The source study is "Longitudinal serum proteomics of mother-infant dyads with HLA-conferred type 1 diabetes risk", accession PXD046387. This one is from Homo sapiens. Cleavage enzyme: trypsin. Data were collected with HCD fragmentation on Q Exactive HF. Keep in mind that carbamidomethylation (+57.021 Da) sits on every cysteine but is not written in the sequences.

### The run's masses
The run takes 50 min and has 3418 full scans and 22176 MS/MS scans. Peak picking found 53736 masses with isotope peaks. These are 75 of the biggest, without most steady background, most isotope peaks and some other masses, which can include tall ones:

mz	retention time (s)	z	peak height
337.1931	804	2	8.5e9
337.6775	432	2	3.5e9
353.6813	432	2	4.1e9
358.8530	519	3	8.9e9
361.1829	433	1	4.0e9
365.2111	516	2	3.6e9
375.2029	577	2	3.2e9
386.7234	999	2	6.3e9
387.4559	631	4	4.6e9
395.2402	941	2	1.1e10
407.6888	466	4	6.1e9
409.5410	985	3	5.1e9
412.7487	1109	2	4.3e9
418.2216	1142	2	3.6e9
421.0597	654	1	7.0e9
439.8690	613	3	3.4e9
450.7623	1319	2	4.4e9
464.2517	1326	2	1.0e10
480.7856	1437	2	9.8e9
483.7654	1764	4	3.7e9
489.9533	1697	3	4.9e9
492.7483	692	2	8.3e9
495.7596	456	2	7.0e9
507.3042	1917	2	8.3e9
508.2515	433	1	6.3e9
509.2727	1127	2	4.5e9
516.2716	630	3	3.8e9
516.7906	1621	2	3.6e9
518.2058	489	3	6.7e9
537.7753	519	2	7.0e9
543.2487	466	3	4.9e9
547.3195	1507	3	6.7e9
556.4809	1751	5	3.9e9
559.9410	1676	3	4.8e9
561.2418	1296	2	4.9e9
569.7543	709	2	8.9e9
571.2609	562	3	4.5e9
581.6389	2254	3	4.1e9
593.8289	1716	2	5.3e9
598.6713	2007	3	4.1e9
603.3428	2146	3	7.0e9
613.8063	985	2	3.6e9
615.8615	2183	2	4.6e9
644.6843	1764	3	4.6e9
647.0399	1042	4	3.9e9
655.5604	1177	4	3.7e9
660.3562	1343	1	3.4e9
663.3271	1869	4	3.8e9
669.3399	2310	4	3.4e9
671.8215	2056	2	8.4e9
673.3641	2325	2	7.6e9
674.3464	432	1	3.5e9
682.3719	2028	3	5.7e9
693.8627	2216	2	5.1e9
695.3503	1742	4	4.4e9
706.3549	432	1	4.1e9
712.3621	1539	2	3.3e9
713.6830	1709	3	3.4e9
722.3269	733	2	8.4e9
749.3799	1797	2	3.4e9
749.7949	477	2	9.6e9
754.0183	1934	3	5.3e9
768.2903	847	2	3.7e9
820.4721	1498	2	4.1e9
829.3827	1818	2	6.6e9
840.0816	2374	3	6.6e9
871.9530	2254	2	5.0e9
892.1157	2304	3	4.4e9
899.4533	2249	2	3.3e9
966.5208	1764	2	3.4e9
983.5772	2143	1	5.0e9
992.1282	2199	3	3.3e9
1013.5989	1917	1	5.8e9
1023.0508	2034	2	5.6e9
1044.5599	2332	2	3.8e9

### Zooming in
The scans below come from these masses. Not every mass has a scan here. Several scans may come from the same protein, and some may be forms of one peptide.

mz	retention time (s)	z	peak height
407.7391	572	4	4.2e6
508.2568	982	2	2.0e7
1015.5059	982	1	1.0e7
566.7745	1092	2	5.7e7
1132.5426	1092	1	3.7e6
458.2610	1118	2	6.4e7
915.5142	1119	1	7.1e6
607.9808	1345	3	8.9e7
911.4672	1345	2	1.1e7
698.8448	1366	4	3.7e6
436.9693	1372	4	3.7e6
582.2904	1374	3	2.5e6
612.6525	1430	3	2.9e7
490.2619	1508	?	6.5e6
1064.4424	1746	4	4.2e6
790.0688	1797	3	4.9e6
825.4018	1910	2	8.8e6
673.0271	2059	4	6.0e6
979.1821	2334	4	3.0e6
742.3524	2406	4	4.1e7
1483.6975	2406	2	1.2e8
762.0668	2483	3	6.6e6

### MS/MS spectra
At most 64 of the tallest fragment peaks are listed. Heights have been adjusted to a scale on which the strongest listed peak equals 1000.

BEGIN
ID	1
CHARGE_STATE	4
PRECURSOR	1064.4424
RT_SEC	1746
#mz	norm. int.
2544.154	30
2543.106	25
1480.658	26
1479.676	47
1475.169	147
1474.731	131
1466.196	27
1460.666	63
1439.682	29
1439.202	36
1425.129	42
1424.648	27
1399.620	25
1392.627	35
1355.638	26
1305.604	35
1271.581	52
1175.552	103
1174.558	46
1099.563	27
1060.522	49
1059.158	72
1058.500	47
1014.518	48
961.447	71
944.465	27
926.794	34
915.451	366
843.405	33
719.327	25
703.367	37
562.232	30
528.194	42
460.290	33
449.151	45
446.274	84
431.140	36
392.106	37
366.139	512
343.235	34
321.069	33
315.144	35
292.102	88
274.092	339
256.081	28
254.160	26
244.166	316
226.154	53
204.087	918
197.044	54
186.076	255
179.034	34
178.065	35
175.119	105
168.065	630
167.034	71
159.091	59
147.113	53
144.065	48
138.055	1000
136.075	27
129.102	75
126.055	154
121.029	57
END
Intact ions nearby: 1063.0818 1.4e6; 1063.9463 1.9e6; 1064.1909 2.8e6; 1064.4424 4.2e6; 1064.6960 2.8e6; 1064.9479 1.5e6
Rank 1: no reliable match

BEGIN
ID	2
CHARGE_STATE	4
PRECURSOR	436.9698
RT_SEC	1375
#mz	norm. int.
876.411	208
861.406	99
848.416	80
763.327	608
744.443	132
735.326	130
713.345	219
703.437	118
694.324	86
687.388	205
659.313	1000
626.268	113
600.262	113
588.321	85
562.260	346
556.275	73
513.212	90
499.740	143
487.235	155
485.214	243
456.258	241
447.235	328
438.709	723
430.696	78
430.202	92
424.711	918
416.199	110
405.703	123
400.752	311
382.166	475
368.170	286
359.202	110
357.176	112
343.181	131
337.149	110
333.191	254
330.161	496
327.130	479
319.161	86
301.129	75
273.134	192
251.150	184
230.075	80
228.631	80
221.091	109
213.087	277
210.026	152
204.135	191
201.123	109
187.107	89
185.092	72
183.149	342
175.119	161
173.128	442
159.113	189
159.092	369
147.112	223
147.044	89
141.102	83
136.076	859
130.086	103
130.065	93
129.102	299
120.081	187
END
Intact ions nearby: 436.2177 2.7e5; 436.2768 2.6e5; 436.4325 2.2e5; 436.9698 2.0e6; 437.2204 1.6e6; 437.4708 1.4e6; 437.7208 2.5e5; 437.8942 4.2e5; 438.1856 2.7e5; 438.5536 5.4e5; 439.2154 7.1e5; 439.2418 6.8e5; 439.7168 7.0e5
Rank 1: YGGPNHHLPLPDNWK, probability 98%
Protein: Carboxypeptidase N catalytic chain (CPN1, P15169)
Matched peaks: y1-H2O = 129.10, y1-NH3 = 130.09, imm(Y) = 136.08, y1 = 147.11, imm(W) = 159.09, PD-CO internal = 185.09, PD internal = 213.09, b2 = 221.09, DN internal = 230.08, HL internal = 251.15, NW-CO internal = 273.13, NW internal = 301.13, PDN internal = 327.13, y5²⁺ = 330.16, y2 = 333.19, b7²⁺ = 382.17, b8²⁺ = 438.71, y3 = 447.24, b9²⁺ = 487.24, PDNW internal = 513.21, y4 = 562.26, b6 = 626.27, y5 = 659.31, b7 = 763.33, a8 = 848.42, b8 = 876.41

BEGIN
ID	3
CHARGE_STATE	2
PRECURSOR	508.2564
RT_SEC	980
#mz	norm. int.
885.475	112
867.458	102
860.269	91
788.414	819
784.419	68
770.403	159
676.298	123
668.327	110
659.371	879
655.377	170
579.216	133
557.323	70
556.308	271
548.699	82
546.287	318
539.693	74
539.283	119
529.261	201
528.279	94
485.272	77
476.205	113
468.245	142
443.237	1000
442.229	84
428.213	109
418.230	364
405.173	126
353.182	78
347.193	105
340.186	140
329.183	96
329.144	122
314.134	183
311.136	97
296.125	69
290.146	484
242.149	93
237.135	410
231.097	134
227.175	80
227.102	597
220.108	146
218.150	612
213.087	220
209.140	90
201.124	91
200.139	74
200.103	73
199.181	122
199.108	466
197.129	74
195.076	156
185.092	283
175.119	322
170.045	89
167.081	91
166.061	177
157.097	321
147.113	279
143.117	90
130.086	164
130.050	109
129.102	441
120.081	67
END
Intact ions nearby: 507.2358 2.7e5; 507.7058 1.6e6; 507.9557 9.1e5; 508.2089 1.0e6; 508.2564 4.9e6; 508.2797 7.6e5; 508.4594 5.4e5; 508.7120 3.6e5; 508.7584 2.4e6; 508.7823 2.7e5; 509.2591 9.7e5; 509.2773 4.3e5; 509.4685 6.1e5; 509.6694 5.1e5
Rank 1: [Carbamyl]-SPELQAEAK, probability 90%
Protein: Apolipoprotein A-II (APOA2, P02652)
Matched peaks: y1-H2O = 129.10, y1-NH3 = 130.09, y1 = 147.11, PE-CO internal = 199.11, a2 = 200.10, y2-H2O = 200.14, y2-NH3 = 201.12, y2 = 218.15, PE internal = 227.10, LQ internal = 242.15, a3 = 329.14, y3-H2O = 329.18, PEL internal = 340.19, y3 = 347.19, y4 = 418.23, ELQA internal = 442.23, y8²⁺ = 443.24, PELQ internal = 468.25, y5-H2O = 528.28, y5-NH3 = 529.26, PELQA internal = 539.28, y5 = 546.29, y6 = 659.37, PELQAE internal = 668.33, y7-H2O = 770.40, y7 = 788.41, y8-H2O = 867.46, y8 = 885.48

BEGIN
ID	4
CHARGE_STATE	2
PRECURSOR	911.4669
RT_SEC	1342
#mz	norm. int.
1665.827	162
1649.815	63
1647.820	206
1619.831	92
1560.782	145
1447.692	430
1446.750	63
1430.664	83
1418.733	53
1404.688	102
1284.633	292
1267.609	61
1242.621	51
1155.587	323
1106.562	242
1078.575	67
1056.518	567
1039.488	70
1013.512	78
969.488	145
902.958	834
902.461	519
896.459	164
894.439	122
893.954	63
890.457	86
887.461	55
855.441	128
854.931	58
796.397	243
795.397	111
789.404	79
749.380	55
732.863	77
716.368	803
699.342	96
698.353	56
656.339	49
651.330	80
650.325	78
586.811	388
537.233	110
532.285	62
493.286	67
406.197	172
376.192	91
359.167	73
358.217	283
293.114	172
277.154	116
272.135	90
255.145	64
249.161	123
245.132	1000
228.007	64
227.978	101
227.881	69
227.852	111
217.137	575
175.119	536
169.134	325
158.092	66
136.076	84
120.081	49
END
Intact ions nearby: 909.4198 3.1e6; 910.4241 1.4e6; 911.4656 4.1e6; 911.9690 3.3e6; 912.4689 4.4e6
Rank 1: LMIYEVSNRPSGVSNR, probability 99%
Protein: Immunoglobulin lambda variable 2-14 (IGLV2-14, P01704)
Matched peaks: imm(Y) = 136.08, y1-NH3 = 158.09, y1 = 175.12, a2 = 217.14, b2 = 245.13, IY-CO internal = 249.16, y2-NH3 = 272.14, IY internal = 277.15, YE internal = 293.11, b3 = 358.22, y3-NH3 = 359.17, y3 = 376.19, IYE internal = 406.20, y5 = 532.29, y11²⁺ = 586.81, b5 = 650.33, y12²⁺ = 651.33, y7-H2O = 698.35, y7-NH3 = 699.34, y7 = 716.37, y13²⁺ = 732.86, y14²⁺ = 789.40, y15²⁺ = 854.93, y8-NH3 = 855.44, precursor-H2O²⁺ = 902.46, precursor-NH3²⁺ = 902.96, y9-NH3 = 969.49, y10-NH3 = 1056.52, a9 = 1078.58, b9 = 1106.56, y11-NH3 = 1155.59, y12-NH3 = 1284.63, b13 = 1446.75, y13-NH3 = 1447.69, y14-NH3 = 1560.78, a15 = 1619.83, b15 = 1647.82

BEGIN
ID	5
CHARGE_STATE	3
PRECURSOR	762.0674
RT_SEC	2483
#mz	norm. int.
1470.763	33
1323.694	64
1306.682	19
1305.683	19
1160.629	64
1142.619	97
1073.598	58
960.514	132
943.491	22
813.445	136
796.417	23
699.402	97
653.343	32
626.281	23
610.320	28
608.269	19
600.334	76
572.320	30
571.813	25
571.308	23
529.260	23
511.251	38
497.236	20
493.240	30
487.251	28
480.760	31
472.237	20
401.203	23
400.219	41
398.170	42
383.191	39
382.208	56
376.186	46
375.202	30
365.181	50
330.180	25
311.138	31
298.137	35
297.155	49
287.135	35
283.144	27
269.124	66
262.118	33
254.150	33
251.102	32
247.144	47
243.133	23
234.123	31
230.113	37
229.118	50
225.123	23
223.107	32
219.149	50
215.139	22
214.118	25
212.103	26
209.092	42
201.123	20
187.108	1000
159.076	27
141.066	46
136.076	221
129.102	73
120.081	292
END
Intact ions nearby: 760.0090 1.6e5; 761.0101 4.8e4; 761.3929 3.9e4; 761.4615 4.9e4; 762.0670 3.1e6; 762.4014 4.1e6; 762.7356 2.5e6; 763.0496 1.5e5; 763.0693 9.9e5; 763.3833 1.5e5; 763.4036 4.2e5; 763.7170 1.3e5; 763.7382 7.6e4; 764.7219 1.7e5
Rank 1: KAGTELVNFLSYFVELGTQPA, probability 99%
Protein: Apolipoprotein A-II (APOA2, P02652)
Matched peaks: b3-H2O²⁺ = 120.08, imm(Y) = 136.08, GT-H2O internal = 141.07, GT internal = 159.08, y2 = 187.11, LS internal = 201.12, TQ-H2O internal = 212.10, VN internal = 214.12, EL-CO internal = 215.14, FV-CO internal = 219.15, SY-CO internal = 223.11, EL-H2O internal = 225.12, VE internal = 229.12, TQ internal = 230.11, NF-CO internal = 234.12, EL internal = 243.13, FV internal = 247.14, SY internal = 251.10, NF internal = 262.12, GTQ-H2O internal = 269.12, YF-CO internal = 283.14, GTQ internal = 287.14, y3-H2O = 297.16, y3-NH3 = 298.14, YF internal = 311.14, NFL internal = 375.20, FVE internal = 376.19, SYF internal = 398.17, LGTQ internal = 400.22, GTEL internal = 401.20, b9²⁺ = 480.76, b5 = 487.25, SYFV internal = 497.24, FLSY internal = 511.25, b11-H2O²⁺ = 571.81, b6 = 600.33, b12-H2O²⁺ = 653.34, b7 = 699.40, b8-NH3 = 796.42, b8 = 813.45, b9-NH3 = 943.49, b9 = 960.51, b10 = 1073.60, b11-H2O = 1142.62, b11 = 1160.63, b12-H2O = 1305.68, b12-H2O isotope = 1306.68, b12 = 1323.69, b13 = 1470.76

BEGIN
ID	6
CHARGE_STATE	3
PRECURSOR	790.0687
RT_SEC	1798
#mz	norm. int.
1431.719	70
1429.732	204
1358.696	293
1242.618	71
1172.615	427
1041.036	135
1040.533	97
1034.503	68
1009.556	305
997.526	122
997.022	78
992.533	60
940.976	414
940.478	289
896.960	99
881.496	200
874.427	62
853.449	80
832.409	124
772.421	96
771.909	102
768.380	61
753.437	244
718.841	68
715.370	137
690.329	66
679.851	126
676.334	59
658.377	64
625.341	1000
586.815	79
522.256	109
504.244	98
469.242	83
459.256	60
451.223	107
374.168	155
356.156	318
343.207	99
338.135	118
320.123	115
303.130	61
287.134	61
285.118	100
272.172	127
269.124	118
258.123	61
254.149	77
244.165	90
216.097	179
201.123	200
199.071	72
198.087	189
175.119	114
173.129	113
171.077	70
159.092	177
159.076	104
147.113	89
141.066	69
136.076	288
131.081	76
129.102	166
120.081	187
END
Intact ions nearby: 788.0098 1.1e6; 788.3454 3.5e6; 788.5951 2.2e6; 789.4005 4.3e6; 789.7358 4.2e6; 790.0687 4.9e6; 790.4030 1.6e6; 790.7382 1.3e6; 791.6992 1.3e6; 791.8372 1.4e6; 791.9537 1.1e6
Rank 1: SQSVSSSYLAWYQQKPGQAPR, probability 90%
Protein: Immunoglobulin kappa variable 3-20 (IGKV3-20, P01619)
Matched peaks: imm(Y) = 136.08, imm(W) = 159.09, y1 = 175.12, b2-H2O = 198.09, b2-NH3 = 199.07, b2 = 216.10, AW internal = 258.12, y2 = 272.17, b3-H2O = 285.12, b3 = 303.13, SSY-H2O internal = 320.12, SSY internal = 338.14, y3 = 343.21, y10²⁺ = 586.82, y6 = 625.34, y11²⁺ = 679.85, y12²⁺ = 715.37, y7 = 753.44, y13²⁺ = 771.91, y14²⁺ = 853.45, y8 = 881.50, y15²⁺ = 896.96, y16²⁺ = 940.48, y16²⁺ isotope = 940.98, y9-NH3 = 992.53, y9 = 1009.56, y10 = 1172.62, y11 = 1358.70, y12 = 1429.73

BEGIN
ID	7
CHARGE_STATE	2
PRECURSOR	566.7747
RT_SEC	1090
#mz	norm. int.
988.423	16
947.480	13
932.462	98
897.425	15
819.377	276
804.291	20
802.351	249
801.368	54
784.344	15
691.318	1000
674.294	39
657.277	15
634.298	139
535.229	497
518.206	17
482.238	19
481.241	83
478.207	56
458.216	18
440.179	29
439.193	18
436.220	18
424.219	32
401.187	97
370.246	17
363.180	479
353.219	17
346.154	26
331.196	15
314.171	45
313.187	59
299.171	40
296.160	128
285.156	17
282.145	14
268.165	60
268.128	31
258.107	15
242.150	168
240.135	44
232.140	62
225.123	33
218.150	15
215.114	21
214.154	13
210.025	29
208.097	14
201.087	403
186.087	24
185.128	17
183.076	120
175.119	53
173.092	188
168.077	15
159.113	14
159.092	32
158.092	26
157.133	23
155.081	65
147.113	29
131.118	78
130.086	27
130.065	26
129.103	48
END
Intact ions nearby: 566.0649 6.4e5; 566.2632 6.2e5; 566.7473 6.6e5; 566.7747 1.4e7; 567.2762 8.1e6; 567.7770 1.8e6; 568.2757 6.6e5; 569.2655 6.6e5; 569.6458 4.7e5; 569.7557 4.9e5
Rank 1: EALQGVGDMGR, probability 99%
Protein: Serum amyloid A-4 protein (SAA4, P35542)
Matched peaks: AL-CO internal = 157.13, y1-NH3 = 158.09, a2 = 173.09, y1 = 175.12, b2-H2O = 183.08, AL internal = 185.13, QG internal = 186.09, b2 = 201.09, LQ-CO internal = 214.15, y2-NH3 = 215.11, y2 = 232.14, LQ internal = 242.15, QGV internal = 285.16, b3-H2O = 296.16, LQG internal = 299.17, ALQ internal = 313.19, b3 = 314.17, y3-NH3 = 346.15, y3 = 363.18, y8-H2O²⁺ = 401.19, b4-H2O = 424.22, y4 = 478.21, b5-H2O = 481.24, y5-NH3 = 518.21, y5 = 535.23, y6 = 634.30, y7-NH3 = 674.29, y7 = 691.32, y8-H2O = 801.37, y8-NH3 = 802.35, y8 = 819.38, y9 = 932.46

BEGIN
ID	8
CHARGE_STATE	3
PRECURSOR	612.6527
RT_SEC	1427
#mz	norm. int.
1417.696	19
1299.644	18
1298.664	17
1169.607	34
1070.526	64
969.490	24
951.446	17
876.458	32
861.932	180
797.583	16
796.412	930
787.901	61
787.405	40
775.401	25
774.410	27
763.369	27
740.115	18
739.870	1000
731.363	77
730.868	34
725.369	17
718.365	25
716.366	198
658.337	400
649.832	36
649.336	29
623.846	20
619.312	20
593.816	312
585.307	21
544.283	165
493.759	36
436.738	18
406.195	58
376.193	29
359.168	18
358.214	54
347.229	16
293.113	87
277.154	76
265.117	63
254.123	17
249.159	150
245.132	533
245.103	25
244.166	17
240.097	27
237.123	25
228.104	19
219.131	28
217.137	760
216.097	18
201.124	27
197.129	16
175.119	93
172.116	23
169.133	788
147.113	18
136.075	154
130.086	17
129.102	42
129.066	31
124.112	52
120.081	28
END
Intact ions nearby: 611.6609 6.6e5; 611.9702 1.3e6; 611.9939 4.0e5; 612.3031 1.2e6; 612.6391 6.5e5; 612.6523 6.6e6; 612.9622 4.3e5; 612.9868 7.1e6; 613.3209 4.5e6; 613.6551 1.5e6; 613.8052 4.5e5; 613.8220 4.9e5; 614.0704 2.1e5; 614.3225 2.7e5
Rank 1: no peptide assigned

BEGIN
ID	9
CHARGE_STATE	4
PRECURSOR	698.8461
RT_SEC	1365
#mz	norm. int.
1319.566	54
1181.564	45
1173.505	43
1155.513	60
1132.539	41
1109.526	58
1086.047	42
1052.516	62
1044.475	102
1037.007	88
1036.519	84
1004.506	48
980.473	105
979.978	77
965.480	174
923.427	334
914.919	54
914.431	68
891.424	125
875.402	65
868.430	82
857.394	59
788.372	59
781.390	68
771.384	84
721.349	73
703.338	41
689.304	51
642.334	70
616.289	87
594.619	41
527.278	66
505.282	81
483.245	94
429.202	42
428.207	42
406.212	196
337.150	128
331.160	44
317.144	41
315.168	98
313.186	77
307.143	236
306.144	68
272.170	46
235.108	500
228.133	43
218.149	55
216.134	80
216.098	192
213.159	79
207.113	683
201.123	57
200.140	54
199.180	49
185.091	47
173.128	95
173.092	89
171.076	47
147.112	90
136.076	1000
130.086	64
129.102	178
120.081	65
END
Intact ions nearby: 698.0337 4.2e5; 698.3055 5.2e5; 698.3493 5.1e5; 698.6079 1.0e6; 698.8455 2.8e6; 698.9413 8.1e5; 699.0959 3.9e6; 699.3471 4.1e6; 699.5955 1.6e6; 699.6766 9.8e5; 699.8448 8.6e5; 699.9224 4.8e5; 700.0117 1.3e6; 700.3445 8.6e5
Rank 1: YAATSQVLLPSKDVM[Oxidation]QGTDEHVVCK, probability 99%
Protein: Immunoglobulin heavy constant mu (IGHM, P01871)
Matched peaks: y1-H2O = 129.10, y1-NH3 = 130.09, imm(Y) = 136.08, y1 = 147.11, AT internal = 173.09, PS internal = 185.09, QV-CO internal = 200.14, a2 = 207.11, VL internal = 213.16, SQ internal = 216.10, SK internal = 216.13, QV internal = 228.13, b2 = 235.11, b3 = 306.14, y2 = 307.14, PSK internal = 313.19, SQV internal = 315.17, TSQ internal = 317.14, SKD internal = 331.16, y3 = 406.21, y4 = 505.28, PSKDV internal = 527.28, y5 = 642.33, b7-H2O = 703.34, b7 = 721.35, y6 = 771.38, y16-CH4SO²⁺ = 891.42, y16-H2O²⁺ = 914.43, y16-NH3²⁺ = 914.92, y16²⁺ = 923.43, y17²⁺ = 979.98, y17²⁺ isotope = 980.47, y18-CH4SO²⁺ = 1004.51, y18²⁺ = 1036.52, y9 = 1044.48, y19²⁺ = 1086.05, y10-NH3 = 1155.51, y11 = 1319.57

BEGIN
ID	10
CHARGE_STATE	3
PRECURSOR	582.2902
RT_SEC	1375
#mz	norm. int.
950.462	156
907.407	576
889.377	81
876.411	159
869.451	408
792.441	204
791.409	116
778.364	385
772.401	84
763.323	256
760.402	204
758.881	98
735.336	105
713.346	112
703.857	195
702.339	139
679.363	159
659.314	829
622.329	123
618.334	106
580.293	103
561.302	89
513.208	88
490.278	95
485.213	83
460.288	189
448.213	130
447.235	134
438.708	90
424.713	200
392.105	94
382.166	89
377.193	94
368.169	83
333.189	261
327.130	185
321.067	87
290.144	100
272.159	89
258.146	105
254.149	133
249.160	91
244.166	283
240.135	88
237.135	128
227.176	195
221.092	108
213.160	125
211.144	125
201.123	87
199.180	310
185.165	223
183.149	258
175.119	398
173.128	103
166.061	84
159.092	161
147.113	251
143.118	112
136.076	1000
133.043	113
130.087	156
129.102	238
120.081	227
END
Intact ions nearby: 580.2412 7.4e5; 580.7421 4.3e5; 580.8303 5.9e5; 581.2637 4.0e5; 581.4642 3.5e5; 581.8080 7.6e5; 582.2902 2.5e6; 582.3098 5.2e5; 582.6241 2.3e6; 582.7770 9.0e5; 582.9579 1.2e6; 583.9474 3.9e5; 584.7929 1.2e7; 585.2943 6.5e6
Same neutral mass as scan 2, at another charge and at about the same time. Shared peaks include scan 2's b7, b7²⁺, b8, b8²⁺, y1, y2, y3 and y5.
Rank 1: YGGPNHHLPLPDNWK, probability 99%
Protein: Carboxypeptidase N catalytic chain (CPN1, P15169)
Matched peaks: y1-H2O = 129.10, y1-NH3 = 130.09, imm(Y) = 136.08, y1 = 147.11, imm(W) = 159.09, b2 = 221.09, PDN internal = 327.13, y2 = 333.19, b7²⁺ = 382.17, b8²⁺ = 438.71, y3 = 447.24, PDNW internal = 513.21, y5 = 659.31, a7 = 735.34, b7 = 763.32, y6 = 772.40, y7 = 869.45, b8 = 876.41

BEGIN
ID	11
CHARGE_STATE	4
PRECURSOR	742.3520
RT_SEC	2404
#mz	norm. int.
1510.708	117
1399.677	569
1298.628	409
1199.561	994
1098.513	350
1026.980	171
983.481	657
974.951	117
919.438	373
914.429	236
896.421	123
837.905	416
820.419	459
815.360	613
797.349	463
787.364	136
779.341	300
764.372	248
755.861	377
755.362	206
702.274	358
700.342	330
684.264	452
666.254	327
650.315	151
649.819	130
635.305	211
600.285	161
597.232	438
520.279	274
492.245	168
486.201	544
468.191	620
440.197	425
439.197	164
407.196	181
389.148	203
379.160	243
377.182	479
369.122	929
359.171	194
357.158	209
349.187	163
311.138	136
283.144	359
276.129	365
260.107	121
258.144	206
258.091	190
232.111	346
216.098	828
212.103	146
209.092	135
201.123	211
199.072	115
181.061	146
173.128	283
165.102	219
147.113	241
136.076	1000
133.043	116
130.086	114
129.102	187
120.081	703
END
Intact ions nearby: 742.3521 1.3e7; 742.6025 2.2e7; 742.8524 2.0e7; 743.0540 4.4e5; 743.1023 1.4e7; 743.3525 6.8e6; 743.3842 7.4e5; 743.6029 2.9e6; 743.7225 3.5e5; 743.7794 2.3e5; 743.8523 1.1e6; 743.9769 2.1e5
Rank 1: EPCVESLVSQYFQTVTDYGKDLMEK, probability 99%
Protein: Apolipoprotein A-II (APOA2, P02652)
Matched peaks: imm(F) = 120.08, y1-H2O = 129.10, y1-NH3 = 130.09, imm(C(cam)) = 133.04, imm(Y) = 136.08, y1 = 147.11, SL-CO internal = 173.13, SL internal = 201.12, b2-H2O = 209.09, SQ internal = 216.10, CV-CO internal = 232.11, PC internal = 258.09, y2-H2O = 258.14, CV internal = 260.11, YF-CO internal = 283.14, YF internal = 311.14, YGK internal = 349.19, PCV internal = 357.16, FQT-H2O internal = 359.17, b3-H2O = 369.12, FQT internal = 377.18, SQY internal = 379.16, CVE internal = 389.15, y3 = 407.20, QYF internal = 439.20, b4-H2O = 468.19, b4 = 486.20, y8²⁺ = 492.25, y4 = 520.28, b5-H2O = 597.23, y10²⁺ = 600.29, y5 = 635.31, y11²⁺ = 649.82, y11²⁺ isotope = 650.32, b6-H2O = 684.26, y12²⁺ = 700.34, b6 = 702.27, y13-H2O²⁺ = 755.36, y13-NH3²⁺ = 755.86, y13²⁺ = 764.37, a7 = 787.36, b7-H2O = 797.35, b7 = 815.36, y7 = 820.42, y14²⁺ = 837.91, b8-H2O = 896.42, b8 = 914.43, y15²⁺ = 919.44, y16-NH3²⁺ = 974.95, y8 = 983.48, y17²⁺ = 1026.98, y9 = 1098.51, y10 = 1199.56, y11 = 1298.63, y12 = 1399.68, y13-NH3 = 1510.71

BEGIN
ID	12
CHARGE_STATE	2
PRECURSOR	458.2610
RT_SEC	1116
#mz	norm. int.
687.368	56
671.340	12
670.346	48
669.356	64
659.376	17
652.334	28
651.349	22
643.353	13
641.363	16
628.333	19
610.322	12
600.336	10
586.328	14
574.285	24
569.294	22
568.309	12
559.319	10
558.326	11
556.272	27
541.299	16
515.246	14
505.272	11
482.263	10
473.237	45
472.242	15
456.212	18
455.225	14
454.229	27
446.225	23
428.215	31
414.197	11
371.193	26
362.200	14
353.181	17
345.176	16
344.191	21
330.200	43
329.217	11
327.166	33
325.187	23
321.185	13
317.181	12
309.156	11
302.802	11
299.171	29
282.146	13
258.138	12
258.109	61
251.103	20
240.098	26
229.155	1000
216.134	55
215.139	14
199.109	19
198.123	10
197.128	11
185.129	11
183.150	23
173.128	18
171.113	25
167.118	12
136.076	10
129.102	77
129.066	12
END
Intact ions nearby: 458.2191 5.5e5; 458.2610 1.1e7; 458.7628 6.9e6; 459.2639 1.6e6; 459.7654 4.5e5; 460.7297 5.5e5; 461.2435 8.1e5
Rank 1: SKEQLTPL, probability 95%
Protein: Apolipoprotein A-II (APOA2, P02652)
Matched peaks: LT-H2O internal = 197.13, b2-H2O = 198.12, b2-NH3 = 199.11, LT internal = 215.14, b2 = 216.13, y2 = 229.16, EQ-H2O internal = 240.10, EQ internal = 258.11, a3 = 317.18, b3-H2O = 327.17, y3 = 330.20, b6²⁺ = 344.19, b3 = 345.18, EQL-H2O internal = 353.18, EQL internal = 371.19, b4-H2O = 455.23, b4-NH3 = 456.21, EQLT internal = 472.24, b4 = 473.24, a5 = 558.33, b5-H2O = 568.31, b5-NH3 = 569.29, b5 = 586.33, a6 = 659.38, b6-H2O = 669.36, b6-NH3 = 670.35, b6 = 687.37

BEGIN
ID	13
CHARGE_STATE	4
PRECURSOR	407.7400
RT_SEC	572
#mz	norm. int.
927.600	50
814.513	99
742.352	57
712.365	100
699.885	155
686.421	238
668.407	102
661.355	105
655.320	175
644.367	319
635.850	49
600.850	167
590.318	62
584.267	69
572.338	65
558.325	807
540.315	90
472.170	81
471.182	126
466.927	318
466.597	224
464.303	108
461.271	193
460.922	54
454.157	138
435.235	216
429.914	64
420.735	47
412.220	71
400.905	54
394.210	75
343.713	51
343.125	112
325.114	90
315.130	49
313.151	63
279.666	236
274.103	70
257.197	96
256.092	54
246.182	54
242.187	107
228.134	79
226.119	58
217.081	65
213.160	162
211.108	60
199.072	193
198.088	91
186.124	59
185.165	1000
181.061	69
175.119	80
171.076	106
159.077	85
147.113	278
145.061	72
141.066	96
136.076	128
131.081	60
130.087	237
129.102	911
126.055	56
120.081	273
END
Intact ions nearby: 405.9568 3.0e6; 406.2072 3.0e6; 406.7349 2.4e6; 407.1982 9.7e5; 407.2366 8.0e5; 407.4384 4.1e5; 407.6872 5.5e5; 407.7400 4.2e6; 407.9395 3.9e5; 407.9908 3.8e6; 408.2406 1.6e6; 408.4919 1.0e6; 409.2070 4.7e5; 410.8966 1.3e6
Rank 1: LVQSGSELKKPGASVK, probability 99%
Protein: Immunoglobulin heavy variable 7-4-1 (IGHV7-4-1, A0A0J9YVY3)
Matched peaks: y1-H2O = 129.10, y1-NH3 = 130.09, AS-CO internal = 131.08, AS-H2O internal = 141.07, SG internal = 145.06, y1 = 147.11, AS internal = 159.08, a2 = 185.17, SE-H2O internal = 199.07, b2 = 213.16, SE internal = 217.08, PGA internal = 226.12, VQ internal = 228.13, LK internal = 242.19, y2 = 246.18, GSE-H2O internal = 256.09, KK internal = 257.20, GSE internal = 274.10, y6²⁺ = 279.67, PGAS internal = 313.15, y7²⁺ = 343.71, y12³⁺ = 400.91, PGASV internal = 412.22, y13³⁺ = 429.91, y5 = 461.27, y9²⁺ = 464.30, y6-H2O = 540.32, y6 = 558.33, y11²⁺ = 572.34, y12²⁺ = 600.85, y13-NH3²⁺ = 635.85, y13²⁺ = 644.37, y7-H2O = 668.41, y7 = 686.42, y14-NH3²⁺ = 699.89, y8 = 814.51, y9 = 927.60

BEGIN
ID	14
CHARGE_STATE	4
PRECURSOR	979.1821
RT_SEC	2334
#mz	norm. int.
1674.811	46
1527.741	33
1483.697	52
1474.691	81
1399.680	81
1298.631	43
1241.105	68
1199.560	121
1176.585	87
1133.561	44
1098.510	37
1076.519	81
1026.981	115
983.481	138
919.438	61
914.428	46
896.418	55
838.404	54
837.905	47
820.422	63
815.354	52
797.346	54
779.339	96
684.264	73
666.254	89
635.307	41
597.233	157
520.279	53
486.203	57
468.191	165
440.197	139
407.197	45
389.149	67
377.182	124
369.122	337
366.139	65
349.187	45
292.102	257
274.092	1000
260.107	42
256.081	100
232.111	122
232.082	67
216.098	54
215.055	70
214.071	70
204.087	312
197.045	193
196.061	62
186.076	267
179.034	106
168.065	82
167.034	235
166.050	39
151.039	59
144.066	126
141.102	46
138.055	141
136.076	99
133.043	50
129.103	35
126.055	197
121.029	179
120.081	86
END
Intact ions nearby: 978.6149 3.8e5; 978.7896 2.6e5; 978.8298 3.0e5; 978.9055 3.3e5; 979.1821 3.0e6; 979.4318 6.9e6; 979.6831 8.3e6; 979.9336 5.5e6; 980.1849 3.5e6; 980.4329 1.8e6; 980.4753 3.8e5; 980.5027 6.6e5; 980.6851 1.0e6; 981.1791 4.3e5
Rank 1: EPCVESLVSQYFQTVTDYGKDLMEK and O-linked sugar of composition HexNAc1Hex1NeuAc2 (+947.323 Da), position not fixed by the fragments, probability 90%
Protein: Apolipoprotein A-II (APOA2, P02652)
Matched peaks: imm(F) = 120.08, y1-H2O = 129.10, imm(C(cam)) = 133.04, imm(Y) = 136.08, HexNAc fragment = 138.06, HexNAc fragment = 144.07, HexNAc-2H2O = 168.07, HexNAc-H2O = 186.08, HexNAc = 204.09, SQ internal = 216.10, CV-CO internal = 232.11, CV internal = 260.11, NeuAc-H2O = 274.09, NeuAc = 292.10, YGK internal = 349.19, HexHexNAc = 366.14, b3-H2O = 369.12, FQT internal = 377.18, CVE internal = 389.15, y3 = 407.20, b4-H2O = 468.19, b4 = 486.20, y4 = 520.28, b5-H2O = 597.23, y5 = 635.31, b6-H2O = 684.26, b7-H2O = 797.35, b7 = 815.35, y7 = 820.42, y14²⁺ = 837.91, y14²⁺ isotope = 838.40, b8-H2O = 896.42, b8 = 914.43, y15²⁺ = 919.44, y8 = 983.48, y17²⁺ = 1026.98, y18²⁺ = 1076.52, y9 = 1098.51, y20²⁺ = 1176.59, y10 = 1199.56, y21²⁺ = 1241.11, y11 = 1298.63, y12 = 1399.68, Y0²⁺ = 1483.70, y13 = 1527.74, y14 = 1674.81

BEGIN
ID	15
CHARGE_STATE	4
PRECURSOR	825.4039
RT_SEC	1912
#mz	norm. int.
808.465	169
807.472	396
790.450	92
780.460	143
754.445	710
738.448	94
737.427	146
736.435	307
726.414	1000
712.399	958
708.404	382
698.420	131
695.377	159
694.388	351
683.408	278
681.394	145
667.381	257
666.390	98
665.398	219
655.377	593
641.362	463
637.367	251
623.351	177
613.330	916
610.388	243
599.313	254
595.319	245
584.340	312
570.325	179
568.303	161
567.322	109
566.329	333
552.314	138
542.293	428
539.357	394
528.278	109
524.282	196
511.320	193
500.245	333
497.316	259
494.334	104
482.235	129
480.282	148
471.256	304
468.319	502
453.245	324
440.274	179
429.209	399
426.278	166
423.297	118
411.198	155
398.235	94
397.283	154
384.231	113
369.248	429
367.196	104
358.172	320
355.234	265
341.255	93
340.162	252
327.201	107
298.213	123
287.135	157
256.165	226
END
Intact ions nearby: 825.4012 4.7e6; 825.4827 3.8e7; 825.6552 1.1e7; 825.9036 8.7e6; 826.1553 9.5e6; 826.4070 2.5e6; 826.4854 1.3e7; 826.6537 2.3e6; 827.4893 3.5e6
Rank 1: IHTGEKPYECNYCGATFSRSSILVEHLK picked at isotope +2, probability 60%; alternatively something else, probability 40%
Protein: Zinc finger protein 483 (ZNF483, Q8TF39), if the peptide is right
Matched peaks: y7²⁺ = 426.28, y12²⁺ = 708.40, y6 = 738.45

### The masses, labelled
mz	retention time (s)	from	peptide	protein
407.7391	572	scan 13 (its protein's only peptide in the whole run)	LVQSGSELKKPGASVK	IGHV7-4-1 (rests on one peptide)
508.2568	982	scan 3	[Carbamyl]-SPELQAEAK	APOA2
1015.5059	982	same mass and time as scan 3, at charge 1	[Carbamyl]-SPELQAEAK	APOA2
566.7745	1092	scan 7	EALQGVGDMGR	SAA4
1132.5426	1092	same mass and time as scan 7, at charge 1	EALQGVGDMGR	SAA4
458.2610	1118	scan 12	SKEQLTPL	APOA2
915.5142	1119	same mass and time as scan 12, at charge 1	SKEQLTPL	APOA2
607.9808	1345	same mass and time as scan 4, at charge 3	LMIYEVSNRPSGVSNR	IGLV2-14
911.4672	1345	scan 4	LMIYEVSNRPSGVSNR	IGLV2-14
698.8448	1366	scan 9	YAATSQVLLPSKDVM[Oxidation]QGTDEHVVCK	IGHM
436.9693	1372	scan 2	YGGPNHHLPLPDNWK	CPN1
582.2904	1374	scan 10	YGGPNHHLPLPDNWK	CPN1
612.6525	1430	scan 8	unassigned	-
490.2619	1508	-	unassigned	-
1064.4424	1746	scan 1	unassigned	-
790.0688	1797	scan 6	SQSVSSSYLAWYQQKPGQAPR	IGKV3-20
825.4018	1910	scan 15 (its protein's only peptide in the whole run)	IHTGEKPYECNYCGATFSRSSILVEHLK picked at isotope +2 (uncertain)	ZNF483, if the peptide is right (rests on one peptide)
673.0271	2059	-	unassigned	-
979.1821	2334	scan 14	EPCVESLVSQYFQTVTDYGKDLMEK + O-linked sugar of composition HexNAc1Hex1NeuAc2 (+947.323 Da) (site open)	APOA2
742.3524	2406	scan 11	EPCVESLVSQYFQTVTDYGKDLMEK	APOA2
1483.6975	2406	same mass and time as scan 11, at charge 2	EPCVESLVSQYFQTVTDYGKDLMEK	APOA2
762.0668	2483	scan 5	KAGTELVNFLSYFVELGTQPA	APOA2

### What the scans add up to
- Scans 3, 5, 11, 12 and 14: 4 peptides of Apolipoprotein A-II (APOA2, P02652). These scans cover residues 27-51, 54-62, 68-75 and 78-98 of its 100 residues.